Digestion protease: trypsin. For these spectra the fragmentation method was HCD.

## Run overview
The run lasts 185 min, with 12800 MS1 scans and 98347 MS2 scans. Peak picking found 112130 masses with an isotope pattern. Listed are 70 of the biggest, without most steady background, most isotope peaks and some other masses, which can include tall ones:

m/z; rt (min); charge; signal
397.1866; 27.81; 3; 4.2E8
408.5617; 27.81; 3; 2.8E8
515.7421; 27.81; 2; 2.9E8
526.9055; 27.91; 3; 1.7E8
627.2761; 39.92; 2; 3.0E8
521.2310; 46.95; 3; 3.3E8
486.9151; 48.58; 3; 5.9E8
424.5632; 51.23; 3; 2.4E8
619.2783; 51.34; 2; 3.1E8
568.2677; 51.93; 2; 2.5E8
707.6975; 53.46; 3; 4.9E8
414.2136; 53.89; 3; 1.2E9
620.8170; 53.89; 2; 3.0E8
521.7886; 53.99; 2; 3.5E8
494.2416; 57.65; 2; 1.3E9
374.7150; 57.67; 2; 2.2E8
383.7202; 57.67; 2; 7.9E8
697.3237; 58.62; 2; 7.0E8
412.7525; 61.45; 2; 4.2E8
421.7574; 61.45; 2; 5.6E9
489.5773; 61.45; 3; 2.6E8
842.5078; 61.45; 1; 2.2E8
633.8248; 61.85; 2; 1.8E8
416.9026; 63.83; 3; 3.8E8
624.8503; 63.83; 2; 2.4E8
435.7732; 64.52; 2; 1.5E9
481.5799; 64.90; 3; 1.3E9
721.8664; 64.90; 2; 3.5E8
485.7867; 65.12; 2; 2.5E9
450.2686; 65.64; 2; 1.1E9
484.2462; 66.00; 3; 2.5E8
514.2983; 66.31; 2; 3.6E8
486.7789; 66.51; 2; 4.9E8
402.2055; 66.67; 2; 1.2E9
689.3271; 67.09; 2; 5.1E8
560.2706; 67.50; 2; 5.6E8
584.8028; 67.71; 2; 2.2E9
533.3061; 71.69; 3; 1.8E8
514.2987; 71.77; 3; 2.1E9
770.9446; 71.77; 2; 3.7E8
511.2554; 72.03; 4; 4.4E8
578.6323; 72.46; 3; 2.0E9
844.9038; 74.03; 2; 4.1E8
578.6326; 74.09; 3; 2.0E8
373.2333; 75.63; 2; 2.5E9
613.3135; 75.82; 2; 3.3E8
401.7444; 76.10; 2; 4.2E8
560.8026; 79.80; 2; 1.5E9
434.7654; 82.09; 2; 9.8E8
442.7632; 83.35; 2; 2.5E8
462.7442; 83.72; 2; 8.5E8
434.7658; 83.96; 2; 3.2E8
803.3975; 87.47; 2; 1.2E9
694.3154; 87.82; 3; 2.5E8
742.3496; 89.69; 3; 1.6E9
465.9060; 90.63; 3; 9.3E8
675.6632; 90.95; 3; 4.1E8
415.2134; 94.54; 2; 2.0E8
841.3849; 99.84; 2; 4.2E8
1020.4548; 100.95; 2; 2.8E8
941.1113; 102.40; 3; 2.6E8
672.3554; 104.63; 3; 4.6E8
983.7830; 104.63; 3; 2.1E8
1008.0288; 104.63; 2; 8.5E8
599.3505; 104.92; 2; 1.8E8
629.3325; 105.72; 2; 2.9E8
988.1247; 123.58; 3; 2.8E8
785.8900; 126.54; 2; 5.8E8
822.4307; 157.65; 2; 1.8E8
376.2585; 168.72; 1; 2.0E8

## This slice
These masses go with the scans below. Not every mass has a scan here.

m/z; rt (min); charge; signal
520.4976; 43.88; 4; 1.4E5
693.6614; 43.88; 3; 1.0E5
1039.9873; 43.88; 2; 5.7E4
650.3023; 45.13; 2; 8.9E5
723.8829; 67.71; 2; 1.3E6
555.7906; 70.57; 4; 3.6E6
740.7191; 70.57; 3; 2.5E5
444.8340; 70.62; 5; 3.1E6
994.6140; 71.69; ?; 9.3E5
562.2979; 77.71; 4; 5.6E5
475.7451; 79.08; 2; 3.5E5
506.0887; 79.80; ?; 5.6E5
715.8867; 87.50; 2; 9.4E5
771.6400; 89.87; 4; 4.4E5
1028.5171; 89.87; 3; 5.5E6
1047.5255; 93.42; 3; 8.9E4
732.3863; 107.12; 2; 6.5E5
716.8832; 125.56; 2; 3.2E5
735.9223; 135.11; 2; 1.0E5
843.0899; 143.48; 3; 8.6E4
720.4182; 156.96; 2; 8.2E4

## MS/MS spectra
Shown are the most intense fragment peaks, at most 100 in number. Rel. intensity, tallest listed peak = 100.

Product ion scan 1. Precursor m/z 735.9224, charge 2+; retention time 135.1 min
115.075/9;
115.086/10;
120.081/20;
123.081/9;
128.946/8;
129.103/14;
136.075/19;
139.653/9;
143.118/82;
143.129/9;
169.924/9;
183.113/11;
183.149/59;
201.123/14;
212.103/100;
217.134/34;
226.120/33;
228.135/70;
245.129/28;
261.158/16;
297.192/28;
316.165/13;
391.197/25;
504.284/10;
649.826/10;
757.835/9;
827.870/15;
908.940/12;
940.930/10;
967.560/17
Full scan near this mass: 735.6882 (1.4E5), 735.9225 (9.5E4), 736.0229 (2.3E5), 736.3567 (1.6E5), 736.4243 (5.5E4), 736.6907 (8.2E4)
What each peak is:
120.081,imm(F)
129.103,y1-H2O
136.075,imm(Y)
143.118,a1
228.135,b2
261.158,y2
391.197,b3
504.284,b4
967.560,y8
Putative IDs:
* [Carbamidomethyl]-IGYIYALLFVNK: 35%
* another sequence or form: 65%

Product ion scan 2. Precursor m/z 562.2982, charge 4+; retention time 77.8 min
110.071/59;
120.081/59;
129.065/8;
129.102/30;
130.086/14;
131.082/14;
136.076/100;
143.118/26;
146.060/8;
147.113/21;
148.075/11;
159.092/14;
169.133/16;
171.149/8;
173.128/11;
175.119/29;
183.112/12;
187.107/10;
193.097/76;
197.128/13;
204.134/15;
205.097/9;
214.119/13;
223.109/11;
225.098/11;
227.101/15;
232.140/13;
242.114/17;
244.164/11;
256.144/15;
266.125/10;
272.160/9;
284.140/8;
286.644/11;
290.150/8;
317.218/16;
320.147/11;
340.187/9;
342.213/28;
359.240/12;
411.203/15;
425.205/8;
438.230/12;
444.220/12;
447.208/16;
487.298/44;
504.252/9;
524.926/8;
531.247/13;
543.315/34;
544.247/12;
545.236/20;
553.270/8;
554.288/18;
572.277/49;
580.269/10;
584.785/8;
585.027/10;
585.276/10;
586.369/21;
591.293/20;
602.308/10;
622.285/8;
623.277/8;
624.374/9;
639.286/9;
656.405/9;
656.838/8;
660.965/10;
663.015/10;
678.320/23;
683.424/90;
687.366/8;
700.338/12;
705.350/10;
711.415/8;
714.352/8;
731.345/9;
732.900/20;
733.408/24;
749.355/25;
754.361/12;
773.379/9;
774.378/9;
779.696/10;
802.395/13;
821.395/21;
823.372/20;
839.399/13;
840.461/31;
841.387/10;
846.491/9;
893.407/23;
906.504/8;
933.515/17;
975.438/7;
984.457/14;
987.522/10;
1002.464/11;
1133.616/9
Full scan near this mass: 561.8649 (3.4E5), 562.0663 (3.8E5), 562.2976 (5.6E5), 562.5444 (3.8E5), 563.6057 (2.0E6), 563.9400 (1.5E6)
What each peak is:
110.071,imm(H)
129.102,y1-H2O
130.086,y1-NH3
136.076,imm(Y)
147.113,y1
187.107,y2-NH3
204.134,y2
214.119,a2
242.114,b2
272.160,y5^2
317.218,y3
340.187,LPE internal
543.315,y5
602.308,b10^2
656.405,y6
705.350,b12-H2O^2
714.352,b12^2
906.504,y8
987.522,b8
Putative IDs:
* [Delta:H(2)C(2)]-SQELHLRPESHSYLPELGK: 35%
* another sequence or form: 65%

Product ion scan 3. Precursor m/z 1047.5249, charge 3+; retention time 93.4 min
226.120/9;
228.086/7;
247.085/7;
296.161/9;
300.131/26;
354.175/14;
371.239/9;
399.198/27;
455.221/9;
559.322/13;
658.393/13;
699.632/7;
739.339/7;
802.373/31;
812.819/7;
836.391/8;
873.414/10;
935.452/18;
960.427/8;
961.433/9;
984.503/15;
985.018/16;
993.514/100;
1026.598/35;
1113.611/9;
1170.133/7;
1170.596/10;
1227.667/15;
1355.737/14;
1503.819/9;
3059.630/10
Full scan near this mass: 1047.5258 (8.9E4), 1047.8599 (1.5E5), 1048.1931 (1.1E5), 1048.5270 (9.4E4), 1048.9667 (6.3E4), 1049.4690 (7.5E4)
What each peak is:
226.120,PQ internal
296.161,PPT internal
300.131,b2
354.175,PQQ internal
371.239,y3
399.198,b3
559.322,y5
658.393,y6
802.373,b7
984.503,y19-H2O^2
985.018,y19-NH3^2
993.514,y19^2
1026.598,y10
1113.611,y11
1227.667,y12
1355.737,y13
Putative IDs:
* [Carbamidomethyl]-NQVSSQTPQQPPTSTFQNSPSALVSTPVR: 40%
* another sequence or form: 60%

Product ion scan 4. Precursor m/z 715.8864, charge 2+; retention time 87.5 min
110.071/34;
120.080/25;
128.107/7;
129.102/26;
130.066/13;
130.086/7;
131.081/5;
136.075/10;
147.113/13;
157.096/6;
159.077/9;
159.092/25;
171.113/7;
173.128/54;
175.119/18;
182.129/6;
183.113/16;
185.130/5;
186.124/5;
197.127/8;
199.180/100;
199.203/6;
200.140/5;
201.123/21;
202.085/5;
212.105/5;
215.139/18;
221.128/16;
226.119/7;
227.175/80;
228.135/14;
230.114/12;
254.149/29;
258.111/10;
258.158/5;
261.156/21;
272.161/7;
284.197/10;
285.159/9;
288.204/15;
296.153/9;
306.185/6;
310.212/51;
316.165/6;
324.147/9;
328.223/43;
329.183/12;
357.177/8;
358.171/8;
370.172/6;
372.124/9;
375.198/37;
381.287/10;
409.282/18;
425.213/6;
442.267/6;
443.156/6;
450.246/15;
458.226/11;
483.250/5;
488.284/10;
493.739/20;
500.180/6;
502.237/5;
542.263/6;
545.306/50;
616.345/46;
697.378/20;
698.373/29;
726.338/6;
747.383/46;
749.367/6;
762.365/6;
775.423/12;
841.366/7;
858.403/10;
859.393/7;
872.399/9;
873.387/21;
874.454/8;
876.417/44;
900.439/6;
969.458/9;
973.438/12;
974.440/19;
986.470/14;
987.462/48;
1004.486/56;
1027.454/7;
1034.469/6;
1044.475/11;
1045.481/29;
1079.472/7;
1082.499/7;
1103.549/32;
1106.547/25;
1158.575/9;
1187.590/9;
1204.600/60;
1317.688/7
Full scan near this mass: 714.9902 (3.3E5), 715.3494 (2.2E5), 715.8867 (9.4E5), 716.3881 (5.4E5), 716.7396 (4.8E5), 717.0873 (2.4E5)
What each peak is:
129.102,y1-H2O
130.086,y1-NH3
147.113,y1
171.113,GL internal
173.128,TV-CO internal
183.113,TV-H2O internal
197.127,LT-H2O internal
199.180,a2
200.140,VQ-CO internal
201.123,TV internal
215.139,LT internal
227.175,b2
228.135,VQ internal
230.114,QE-CO internal
258.111,QE internal
261.156,y2
310.212,b3-H2O
328.223,b3
329.183,TVQ internal
357.177,VQE internal
358.171,y3-NH3
375.198,y3
409.282,b4-H2O
442.267,LTVQ internal
458.226,TVQE internal
488.284,y4
493.739,y9-H2O^2
545.306,y5
616.345,y6
747.383,y7
859.393,y8-NH3
876.417,y8
986.470,y9-H2O
987.462,y9-NH3
1004.486,y9
1103.549,y10
1204.600,y11
1317.688,y12
Putative IDs:
* ILTVQEMAGLNNK: 99%

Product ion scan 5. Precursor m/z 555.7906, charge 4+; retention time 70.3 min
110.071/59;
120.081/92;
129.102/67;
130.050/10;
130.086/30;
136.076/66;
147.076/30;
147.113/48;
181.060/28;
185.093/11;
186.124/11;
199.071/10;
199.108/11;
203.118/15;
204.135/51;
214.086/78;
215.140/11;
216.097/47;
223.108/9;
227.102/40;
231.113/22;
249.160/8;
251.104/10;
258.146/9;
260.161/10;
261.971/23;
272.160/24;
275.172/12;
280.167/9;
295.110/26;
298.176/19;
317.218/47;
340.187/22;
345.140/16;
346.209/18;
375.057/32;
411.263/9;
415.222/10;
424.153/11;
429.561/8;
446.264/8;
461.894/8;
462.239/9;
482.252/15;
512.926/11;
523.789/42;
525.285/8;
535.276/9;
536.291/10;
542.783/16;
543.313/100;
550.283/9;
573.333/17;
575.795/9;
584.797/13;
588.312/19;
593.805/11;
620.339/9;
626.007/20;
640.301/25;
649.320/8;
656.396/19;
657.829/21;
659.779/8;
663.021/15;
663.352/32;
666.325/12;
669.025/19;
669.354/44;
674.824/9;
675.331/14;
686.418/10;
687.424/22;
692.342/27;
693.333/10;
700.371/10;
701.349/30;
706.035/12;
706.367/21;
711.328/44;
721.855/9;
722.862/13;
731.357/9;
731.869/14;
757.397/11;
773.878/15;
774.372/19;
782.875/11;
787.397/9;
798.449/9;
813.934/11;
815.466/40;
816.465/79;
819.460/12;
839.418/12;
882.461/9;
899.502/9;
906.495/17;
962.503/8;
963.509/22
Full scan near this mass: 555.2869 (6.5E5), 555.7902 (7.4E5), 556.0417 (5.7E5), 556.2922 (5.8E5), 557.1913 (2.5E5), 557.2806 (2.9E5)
What each peak is:
110.071,imm(H)
129.102,y1-H2O
130.086,y1-NH3
136.076,imm(Y)
147.113,y1
186.124,y2-H2O
199.071,b2-NH3
204.135,y2
216.097,b2
272.160,y5^2
317.218,y3
340.187,LPE internal
345.140,b3
446.264,y4
543.313,y5
588.312,y15^3
626.007,y16^3
649.320,b11-NH3^2
656.396,y6
657.829,b11^2
669.025,y17^3
669.354,y17^3 M+1
692.342,b12-H2O^2
701.349,b12^2
773.878,b13-H2O^2
774.372,b13-NH3^2
782.875,b13^2
819.460,y7
839.418,b14^2
906.495,y8
Putative IDs:
* SQELHLRPESHSYLPELGK: 99%

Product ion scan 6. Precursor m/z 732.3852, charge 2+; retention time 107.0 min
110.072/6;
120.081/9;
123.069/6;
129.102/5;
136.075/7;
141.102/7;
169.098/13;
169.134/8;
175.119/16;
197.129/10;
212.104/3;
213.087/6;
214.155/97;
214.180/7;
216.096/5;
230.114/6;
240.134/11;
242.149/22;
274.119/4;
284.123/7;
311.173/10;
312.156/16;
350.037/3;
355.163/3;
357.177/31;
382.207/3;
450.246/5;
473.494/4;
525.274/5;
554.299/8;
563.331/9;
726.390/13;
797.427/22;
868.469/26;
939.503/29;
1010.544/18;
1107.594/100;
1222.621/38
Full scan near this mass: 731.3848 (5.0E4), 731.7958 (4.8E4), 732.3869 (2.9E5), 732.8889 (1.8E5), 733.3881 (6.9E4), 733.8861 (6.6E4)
What each peak is:
120.081,imm(F)
136.075,imm(Y)
141.102,PA-CO internal
169.098,PA internal
175.119,y1
213.087,DP internal
214.155,a2
240.134,PAA internal
242.149,b2
284.123,DPA internal
311.173,PAAA internal
355.163,DPAA internal
357.177,b3
382.207,PAAAA internal
450.246,y3
525.274,b5
554.299,y10^2
563.331,y4
726.390,y5
797.427,y6
868.469,y7
939.503,y8
1010.544,y9
1107.594,y10
1222.621,y11
Putative IDs:
* [Carbamidomethyl]-ALDPAAAAYLFQR: 65%
* another sequence or form: 35%

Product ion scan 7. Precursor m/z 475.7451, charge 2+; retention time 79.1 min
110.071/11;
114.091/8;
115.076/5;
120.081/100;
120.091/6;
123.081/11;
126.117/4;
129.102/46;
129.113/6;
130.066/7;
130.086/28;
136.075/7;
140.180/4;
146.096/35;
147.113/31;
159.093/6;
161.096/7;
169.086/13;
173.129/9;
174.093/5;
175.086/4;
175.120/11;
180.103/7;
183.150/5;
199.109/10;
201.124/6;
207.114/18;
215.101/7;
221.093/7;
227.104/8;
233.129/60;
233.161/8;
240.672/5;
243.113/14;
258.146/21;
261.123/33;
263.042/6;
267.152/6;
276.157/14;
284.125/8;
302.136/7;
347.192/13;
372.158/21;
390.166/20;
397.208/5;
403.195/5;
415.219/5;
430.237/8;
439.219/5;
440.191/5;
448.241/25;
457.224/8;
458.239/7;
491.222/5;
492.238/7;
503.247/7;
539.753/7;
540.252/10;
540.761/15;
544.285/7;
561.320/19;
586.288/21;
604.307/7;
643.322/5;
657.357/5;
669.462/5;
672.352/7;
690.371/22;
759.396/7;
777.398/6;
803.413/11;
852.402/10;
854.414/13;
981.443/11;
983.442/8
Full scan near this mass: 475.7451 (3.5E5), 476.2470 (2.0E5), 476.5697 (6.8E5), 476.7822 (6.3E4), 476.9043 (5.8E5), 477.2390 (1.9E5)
What each peak is:
120.081,imm(F)
129.102,y1-H2O
130.086,y1-NH3
146.096,a1
147.113,y1
174.093,b1
233.129,a2
243.113,b2-H2O
258.146,y2-H2O
261.123,b2
276.157,y2
284.125,TAE-H2O internal
302.136,TAE internal
347.192,y3
372.158,b3-H2O
390.166,b3
415.219,ELTA internal
430.237,y4-H2O
448.241,y4
503.247,b4
561.320,y5
586.288,b5-H2O
604.307,b5
672.352,y6-H2O
690.371,y6
759.396,y7-H2O
777.398,y7
Putative IDs:
* [Delta:H(2)C(2)]-FSELTAEK: 90%

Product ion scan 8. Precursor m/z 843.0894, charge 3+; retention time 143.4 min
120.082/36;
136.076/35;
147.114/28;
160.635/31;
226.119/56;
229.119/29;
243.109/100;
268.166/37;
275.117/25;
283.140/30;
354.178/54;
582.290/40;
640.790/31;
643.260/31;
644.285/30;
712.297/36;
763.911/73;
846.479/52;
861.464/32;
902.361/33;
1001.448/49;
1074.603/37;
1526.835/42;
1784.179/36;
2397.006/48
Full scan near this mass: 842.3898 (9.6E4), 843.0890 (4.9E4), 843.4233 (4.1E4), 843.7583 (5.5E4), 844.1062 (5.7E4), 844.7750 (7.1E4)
What each peak is:
147.114,y1
226.119,PGA internal
229.119,ID internal
243.109,b2
283.140,PGAG internal
354.178,PGAGA internal
643.260,b6
763.911,y16^2
846.479,y8
902.361,b8
1001.448,b9
1074.603,y10
1526.835,y16
Putative IDs:
* [Carbamidomethyl]-NAIDDGC[Carbamidomethyl]VVPGAGAVEVAMAEALIK: 30%
* another sequence or form: 70%

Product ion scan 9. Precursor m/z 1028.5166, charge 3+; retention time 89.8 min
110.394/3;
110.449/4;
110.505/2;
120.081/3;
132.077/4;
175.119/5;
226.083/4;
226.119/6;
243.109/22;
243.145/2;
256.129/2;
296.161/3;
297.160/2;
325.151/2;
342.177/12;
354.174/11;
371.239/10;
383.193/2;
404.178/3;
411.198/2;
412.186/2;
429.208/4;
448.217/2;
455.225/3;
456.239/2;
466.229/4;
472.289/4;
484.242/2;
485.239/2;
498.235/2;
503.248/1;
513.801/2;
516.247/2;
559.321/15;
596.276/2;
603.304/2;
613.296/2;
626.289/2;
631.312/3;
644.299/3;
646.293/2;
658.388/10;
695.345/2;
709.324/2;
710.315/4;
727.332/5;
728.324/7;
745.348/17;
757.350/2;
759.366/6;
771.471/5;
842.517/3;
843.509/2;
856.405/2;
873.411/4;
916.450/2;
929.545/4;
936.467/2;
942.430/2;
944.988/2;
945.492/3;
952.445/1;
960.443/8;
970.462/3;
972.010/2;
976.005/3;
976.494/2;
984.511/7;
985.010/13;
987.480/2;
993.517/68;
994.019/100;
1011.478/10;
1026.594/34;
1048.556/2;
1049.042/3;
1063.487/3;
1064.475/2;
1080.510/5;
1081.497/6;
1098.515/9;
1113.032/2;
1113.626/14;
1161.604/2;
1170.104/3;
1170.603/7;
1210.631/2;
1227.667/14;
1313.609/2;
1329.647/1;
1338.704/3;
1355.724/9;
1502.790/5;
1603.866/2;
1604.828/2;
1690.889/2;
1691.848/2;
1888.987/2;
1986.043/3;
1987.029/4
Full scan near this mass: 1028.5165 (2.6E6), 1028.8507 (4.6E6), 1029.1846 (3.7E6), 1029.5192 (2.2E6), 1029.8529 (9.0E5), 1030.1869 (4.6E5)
What each peak is:
120.081,imm(F)
175.119,y1
226.083,b2-NH3
226.119,PQ internal
243.109,b2
256.129,PSA internal
296.161,PPT internal
325.151,b3-NH3
342.177,b3
354.174,PQQ internal
371.239,y3
383.193,PPTS internal
404.178,SSQT internal
411.198,b4-H2O
412.186,b4-NH3
429.208,b4
455.225,QTPQ internal
472.289,y4
484.242,PPTST internal
498.235,b5-H2O
513.801,y10^2
516.247,b5
559.321,y5
626.289,b6-H2O
631.312,PPTSTF internal
644.299,b6
658.388,y6
727.332,b7-H2O
728.324,b7-NH3
745.348,b7
771.471,y7
842.517,y8
929.545,y9
936.467,y18-NH3^2
944.988,y18^2
945.492,y18^2 M+1
952.445,b9-H2O
970.462,b9
984.511,y19-H2O^2
985.010,y19-NH3^2
993.517,y19^2
994.019,y19^2 M+1
1026.594,y10
1049.042,y20-NH3^2
1080.510,b10-H2O
1081.497,b10-NH3
1098.515,b10
1113.626,y11
1161.604,y22-NH3^2
1170.104,y22^2
1210.631,y12-NH3
1227.667,y12
1338.704,y13-NH3
1355.724,y13
1502.790,y14
1690.889,y16
1888.987,y18
1986.043,y19
Putative IDs:
* NQVSSQTPQQPPTSTFQNSPSALVSTPVR: 99%

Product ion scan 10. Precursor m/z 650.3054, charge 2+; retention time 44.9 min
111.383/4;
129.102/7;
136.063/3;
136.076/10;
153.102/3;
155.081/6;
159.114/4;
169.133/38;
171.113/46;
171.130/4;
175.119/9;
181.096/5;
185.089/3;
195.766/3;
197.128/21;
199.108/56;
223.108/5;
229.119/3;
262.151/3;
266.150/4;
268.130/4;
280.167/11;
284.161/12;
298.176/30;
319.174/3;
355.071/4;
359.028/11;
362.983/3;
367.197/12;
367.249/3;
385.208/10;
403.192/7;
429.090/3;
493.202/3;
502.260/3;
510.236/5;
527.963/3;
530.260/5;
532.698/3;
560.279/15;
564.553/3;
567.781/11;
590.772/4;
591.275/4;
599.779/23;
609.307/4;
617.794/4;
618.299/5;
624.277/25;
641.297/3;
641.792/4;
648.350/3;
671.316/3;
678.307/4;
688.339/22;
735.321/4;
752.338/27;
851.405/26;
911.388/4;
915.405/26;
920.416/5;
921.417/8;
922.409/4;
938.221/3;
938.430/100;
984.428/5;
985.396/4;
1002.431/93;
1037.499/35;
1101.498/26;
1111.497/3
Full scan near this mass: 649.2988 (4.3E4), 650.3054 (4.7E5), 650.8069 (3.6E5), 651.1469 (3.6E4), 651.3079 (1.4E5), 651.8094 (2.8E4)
What each peak is:
136.076,imm(Y)
169.133,PV-CO internal
171.113,a2
175.119,y1
181.096,b2-H2O
197.128,PV internal
199.108,b2
262.151,y2
266.150,PVS-H2O internal
280.167,b3-H2O
284.161,PVS internal
298.176,b3
367.197,b4-H2O
385.208,b4
493.202,SYQN internal
510.236,y4
530.260,b5-H2O
560.279,y5-CH4SO
567.781,y10-CH4SO^2
590.772,y10-H2O^2
591.275,y10-H2O^2 M+1
599.779,y10^2
624.277,y5
641.297,precursor-H2O^2
641.792,precursor-NH3^2
688.339,y6-CH4SO
752.338,y6
851.405,y7-CH4SO
915.405,y7
938.430,y8-CH4SO
984.428,y8-H2O
985.396,y8-NH3
1002.431,y8
1037.499,y9-CH4SO
1101.498,y9
Putative IDs:
* TPVSYQNTM[Oxidation]SR: 99%

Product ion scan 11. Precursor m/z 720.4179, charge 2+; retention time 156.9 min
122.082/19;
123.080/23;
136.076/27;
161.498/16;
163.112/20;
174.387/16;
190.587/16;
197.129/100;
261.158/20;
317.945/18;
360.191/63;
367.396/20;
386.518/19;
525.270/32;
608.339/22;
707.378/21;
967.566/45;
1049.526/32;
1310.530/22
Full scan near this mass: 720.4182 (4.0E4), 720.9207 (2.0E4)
What each peak is:
136.076,imm(Y)
197.129,b2
261.158,y2
360.191,b3
707.378,b6
967.566,y8
Putative IDs:
* [Delta:H(2)C(2)]-IGYIYALLFVNK: 40%
* another sequence or form: 60%

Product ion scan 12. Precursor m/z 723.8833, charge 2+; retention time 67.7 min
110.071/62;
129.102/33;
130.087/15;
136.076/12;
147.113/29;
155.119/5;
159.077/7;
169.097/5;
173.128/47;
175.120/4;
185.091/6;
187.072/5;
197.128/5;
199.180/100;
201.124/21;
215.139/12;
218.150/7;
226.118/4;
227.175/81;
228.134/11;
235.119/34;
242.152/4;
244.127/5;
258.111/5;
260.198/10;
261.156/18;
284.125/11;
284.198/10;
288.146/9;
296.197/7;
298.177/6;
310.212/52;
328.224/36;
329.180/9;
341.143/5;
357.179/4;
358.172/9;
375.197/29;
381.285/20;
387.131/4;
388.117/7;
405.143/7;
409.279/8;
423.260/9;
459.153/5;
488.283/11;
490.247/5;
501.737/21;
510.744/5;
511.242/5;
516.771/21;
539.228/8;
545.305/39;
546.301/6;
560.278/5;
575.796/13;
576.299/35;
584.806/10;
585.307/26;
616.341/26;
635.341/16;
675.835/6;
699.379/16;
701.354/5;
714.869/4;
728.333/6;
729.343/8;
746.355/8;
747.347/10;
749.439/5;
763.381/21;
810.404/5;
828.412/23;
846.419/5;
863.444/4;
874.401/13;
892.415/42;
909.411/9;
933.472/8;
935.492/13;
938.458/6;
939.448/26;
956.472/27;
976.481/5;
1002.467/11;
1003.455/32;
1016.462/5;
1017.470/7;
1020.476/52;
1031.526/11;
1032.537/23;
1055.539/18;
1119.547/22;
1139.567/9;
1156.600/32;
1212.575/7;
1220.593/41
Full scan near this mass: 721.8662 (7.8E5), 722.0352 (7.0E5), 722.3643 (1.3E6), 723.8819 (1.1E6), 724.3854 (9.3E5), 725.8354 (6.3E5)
Relative to scan 4, the neutral mass is about 15.99 Da heavier. Shared peaks include that scan's b2, b3, y1, y2, y3, y4, y5 and y6. Moved by the same mass: that scan's y7 to 763.381, y8 to 892.415, y9 to 1020.476, y10 to 1119.547, y11 to 1220.593.
What each peak is:
129.102,y1-H2O
130.087,y1-NH3
147.113,y1
173.128,TV-CO internal
197.128,LT-H2O internal
199.180,a2
201.124,TV internal
215.139,LT internal
227.175,b2
228.134,VQ internal
242.152,AGL internal
244.127,y2-NH3
261.156,y2
310.212,b3-H2O
328.224,b3
329.180,TVQ internal
357.179,VQE internal
358.172,y3-NH3
375.197,y3
387.131,QEM[Oxidation]-H2O internal
405.143,QEM[Oxidation] internal
409.279,b4-H2O
488.283,y4
501.737,y9-H2O^2
510.744,y9^2
511.242,y9^2 M+1
545.305,y5
560.278,y10^2
616.341,y6
699.379,y7-CH4SO
746.355,y7-NH3
763.381,y7
874.401,y8-H2O
892.415,y8
956.472,y9-CH4SO
1002.467,y9-H2O
1003.455,y9-NH3
1020.476,y9
1055.539,b10-NH3
1119.547,y10
1156.600,y11-CH4SO
1220.593,y11
Putative IDs:
* ILTVQEM[Oxidation]AGLNNK: 99%

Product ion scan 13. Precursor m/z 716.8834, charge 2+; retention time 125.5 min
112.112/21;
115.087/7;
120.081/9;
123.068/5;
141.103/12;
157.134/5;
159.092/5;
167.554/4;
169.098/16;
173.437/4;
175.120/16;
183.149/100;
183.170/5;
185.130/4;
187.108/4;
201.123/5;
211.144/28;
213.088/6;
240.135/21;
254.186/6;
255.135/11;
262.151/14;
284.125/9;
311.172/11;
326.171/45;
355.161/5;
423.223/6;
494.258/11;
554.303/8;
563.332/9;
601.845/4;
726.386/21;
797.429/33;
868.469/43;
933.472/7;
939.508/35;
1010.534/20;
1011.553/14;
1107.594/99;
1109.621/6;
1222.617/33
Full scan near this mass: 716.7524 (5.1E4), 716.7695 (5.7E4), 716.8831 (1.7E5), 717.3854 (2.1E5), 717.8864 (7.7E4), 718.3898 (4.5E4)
What each peak is:
120.081,imm(F)
141.103,PA-CO internal
169.098,PA internal
175.120,y1
183.149,a2
211.144,b2
213.088,DP internal
240.135,PAA internal
284.125,DPA internal
311.172,PAAA internal
326.171,b3
355.161,DPAA internal
423.223,b4
494.258,b5
554.303,y10^2
563.332,y4
726.386,y5
797.429,y6
868.469,y7
939.508,y8
1010.534,y9
1107.594,y10
1222.617,y11
Putative IDs:
* [Delta:H(2)C(2)]-ALDPAAAAYLFQR: 85%
* another sequence or form: 15%

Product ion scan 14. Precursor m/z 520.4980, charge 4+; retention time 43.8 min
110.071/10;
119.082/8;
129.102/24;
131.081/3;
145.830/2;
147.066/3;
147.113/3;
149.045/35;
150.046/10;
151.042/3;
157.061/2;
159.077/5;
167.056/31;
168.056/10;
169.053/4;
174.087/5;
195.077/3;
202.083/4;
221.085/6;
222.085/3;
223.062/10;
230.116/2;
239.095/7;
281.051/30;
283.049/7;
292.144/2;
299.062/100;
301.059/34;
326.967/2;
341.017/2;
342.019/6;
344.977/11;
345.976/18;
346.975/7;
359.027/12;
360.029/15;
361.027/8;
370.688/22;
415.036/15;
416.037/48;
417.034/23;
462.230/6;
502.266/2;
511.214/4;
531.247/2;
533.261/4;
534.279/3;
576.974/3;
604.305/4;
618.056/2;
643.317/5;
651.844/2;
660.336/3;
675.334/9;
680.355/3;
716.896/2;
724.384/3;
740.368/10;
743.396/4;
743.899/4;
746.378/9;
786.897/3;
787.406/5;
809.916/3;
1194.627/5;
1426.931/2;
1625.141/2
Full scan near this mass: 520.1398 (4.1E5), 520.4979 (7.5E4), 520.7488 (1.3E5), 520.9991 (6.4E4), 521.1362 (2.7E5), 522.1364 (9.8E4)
What each peak is:
110.071,imm(H)
174.087,a2
202.083,b2
462.230,y4
533.261,y5
604.305,y6
675.334,y7
746.378,y8
786.897,y16^2
787.406,y16^2 M+1
1194.627,y12
Putative IDs:
* NSASM[Oxidation]SPGHPTHLAAAASAER: 90%

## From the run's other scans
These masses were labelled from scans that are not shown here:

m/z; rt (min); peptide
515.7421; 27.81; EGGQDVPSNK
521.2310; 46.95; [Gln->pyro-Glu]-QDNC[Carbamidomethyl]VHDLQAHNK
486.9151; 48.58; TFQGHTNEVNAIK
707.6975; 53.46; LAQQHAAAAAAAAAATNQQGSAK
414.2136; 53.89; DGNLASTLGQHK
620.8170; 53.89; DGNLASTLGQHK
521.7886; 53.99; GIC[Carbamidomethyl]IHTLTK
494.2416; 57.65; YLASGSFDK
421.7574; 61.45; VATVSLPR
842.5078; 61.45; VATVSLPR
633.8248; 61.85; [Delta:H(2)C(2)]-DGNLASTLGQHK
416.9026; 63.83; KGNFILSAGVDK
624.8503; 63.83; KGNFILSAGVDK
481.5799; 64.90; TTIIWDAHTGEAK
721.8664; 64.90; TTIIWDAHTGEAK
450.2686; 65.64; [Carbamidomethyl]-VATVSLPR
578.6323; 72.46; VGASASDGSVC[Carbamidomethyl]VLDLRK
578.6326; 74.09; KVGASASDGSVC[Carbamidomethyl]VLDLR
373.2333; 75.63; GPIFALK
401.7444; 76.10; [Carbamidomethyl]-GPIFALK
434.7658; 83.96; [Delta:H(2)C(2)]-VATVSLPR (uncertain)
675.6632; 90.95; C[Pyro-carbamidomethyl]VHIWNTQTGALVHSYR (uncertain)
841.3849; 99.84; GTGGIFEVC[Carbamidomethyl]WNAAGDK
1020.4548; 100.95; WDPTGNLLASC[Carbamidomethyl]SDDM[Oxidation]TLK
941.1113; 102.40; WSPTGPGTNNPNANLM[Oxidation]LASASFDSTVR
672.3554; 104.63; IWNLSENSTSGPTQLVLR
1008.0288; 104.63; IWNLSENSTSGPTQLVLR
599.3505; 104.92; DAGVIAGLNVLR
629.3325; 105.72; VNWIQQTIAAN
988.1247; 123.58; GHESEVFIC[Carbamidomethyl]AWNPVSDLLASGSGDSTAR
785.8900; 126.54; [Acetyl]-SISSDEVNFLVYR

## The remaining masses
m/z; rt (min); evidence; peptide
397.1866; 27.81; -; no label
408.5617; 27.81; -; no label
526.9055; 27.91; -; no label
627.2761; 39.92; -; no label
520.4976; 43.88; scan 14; NSASM[Oxidation]SPGHPTHLAAAASAER
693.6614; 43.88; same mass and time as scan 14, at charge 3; NSASM[Oxidation]SPGHPTHLAAAASAER
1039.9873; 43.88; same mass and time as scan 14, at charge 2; NSASM[Oxidation]SPGHPTHLAAAASAER
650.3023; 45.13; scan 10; TPVSYQNTM[Oxidation]SR
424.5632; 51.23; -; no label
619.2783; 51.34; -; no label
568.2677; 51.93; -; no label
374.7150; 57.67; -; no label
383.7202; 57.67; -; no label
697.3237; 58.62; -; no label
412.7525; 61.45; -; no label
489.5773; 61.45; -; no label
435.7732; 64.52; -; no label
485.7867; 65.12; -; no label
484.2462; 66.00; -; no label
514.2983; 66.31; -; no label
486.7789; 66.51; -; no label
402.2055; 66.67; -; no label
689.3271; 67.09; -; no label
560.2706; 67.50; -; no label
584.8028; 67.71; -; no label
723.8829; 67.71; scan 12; ILTVQEM[Oxidation]AGLNNK
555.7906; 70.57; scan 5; SQELHLRPESHSYLPELGK
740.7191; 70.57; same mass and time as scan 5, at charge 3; SQELHLRPESHSYLPELGK
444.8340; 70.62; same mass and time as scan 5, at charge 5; SQELHLRPESHSYLPELGK
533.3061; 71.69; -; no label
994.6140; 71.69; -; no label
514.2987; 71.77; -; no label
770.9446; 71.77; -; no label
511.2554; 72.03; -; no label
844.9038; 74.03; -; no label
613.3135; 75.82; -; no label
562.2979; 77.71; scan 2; [Delta:H(2)C(2)]-SQELHLRPESHSYLPELGK (only a guess)
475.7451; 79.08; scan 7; [Delta:H(2)C(2)]-FSELTAEK
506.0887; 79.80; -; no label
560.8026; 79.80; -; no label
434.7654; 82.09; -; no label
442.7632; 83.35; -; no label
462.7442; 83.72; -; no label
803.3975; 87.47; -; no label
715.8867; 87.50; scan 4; ILTVQEMAGLNNK
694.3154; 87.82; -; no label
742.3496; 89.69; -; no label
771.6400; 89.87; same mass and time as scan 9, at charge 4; NQVSSQTPQQPPTSTFQNSPSALVSTPVR
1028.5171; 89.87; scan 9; NQVSSQTPQQPPTSTFQNSPSALVSTPVR
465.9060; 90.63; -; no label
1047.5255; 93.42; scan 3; [Carbamidomethyl]-NQVSSQTPQQPPTSTFQNSPSALVSTPVR (only a guess)
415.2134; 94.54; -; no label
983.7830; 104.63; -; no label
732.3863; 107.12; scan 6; [Carbamidomethyl]-ALDPAAAAYLFQR (uncertain)
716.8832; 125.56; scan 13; [Delta:H(2)C(2)]-ALDPAAAAYLFQR
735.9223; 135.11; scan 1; [Carbamidomethyl]-IGYIYALLFVNK (only a guess)
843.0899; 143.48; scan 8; [Carbamidomethyl]-NAIDDGC[Carbamidomethyl]VVPGAGAVEVAMAEALIK (only a guess)
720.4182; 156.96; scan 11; [Delta:H(2)C(2)]-IGYIYALLFVNK (only a guess)
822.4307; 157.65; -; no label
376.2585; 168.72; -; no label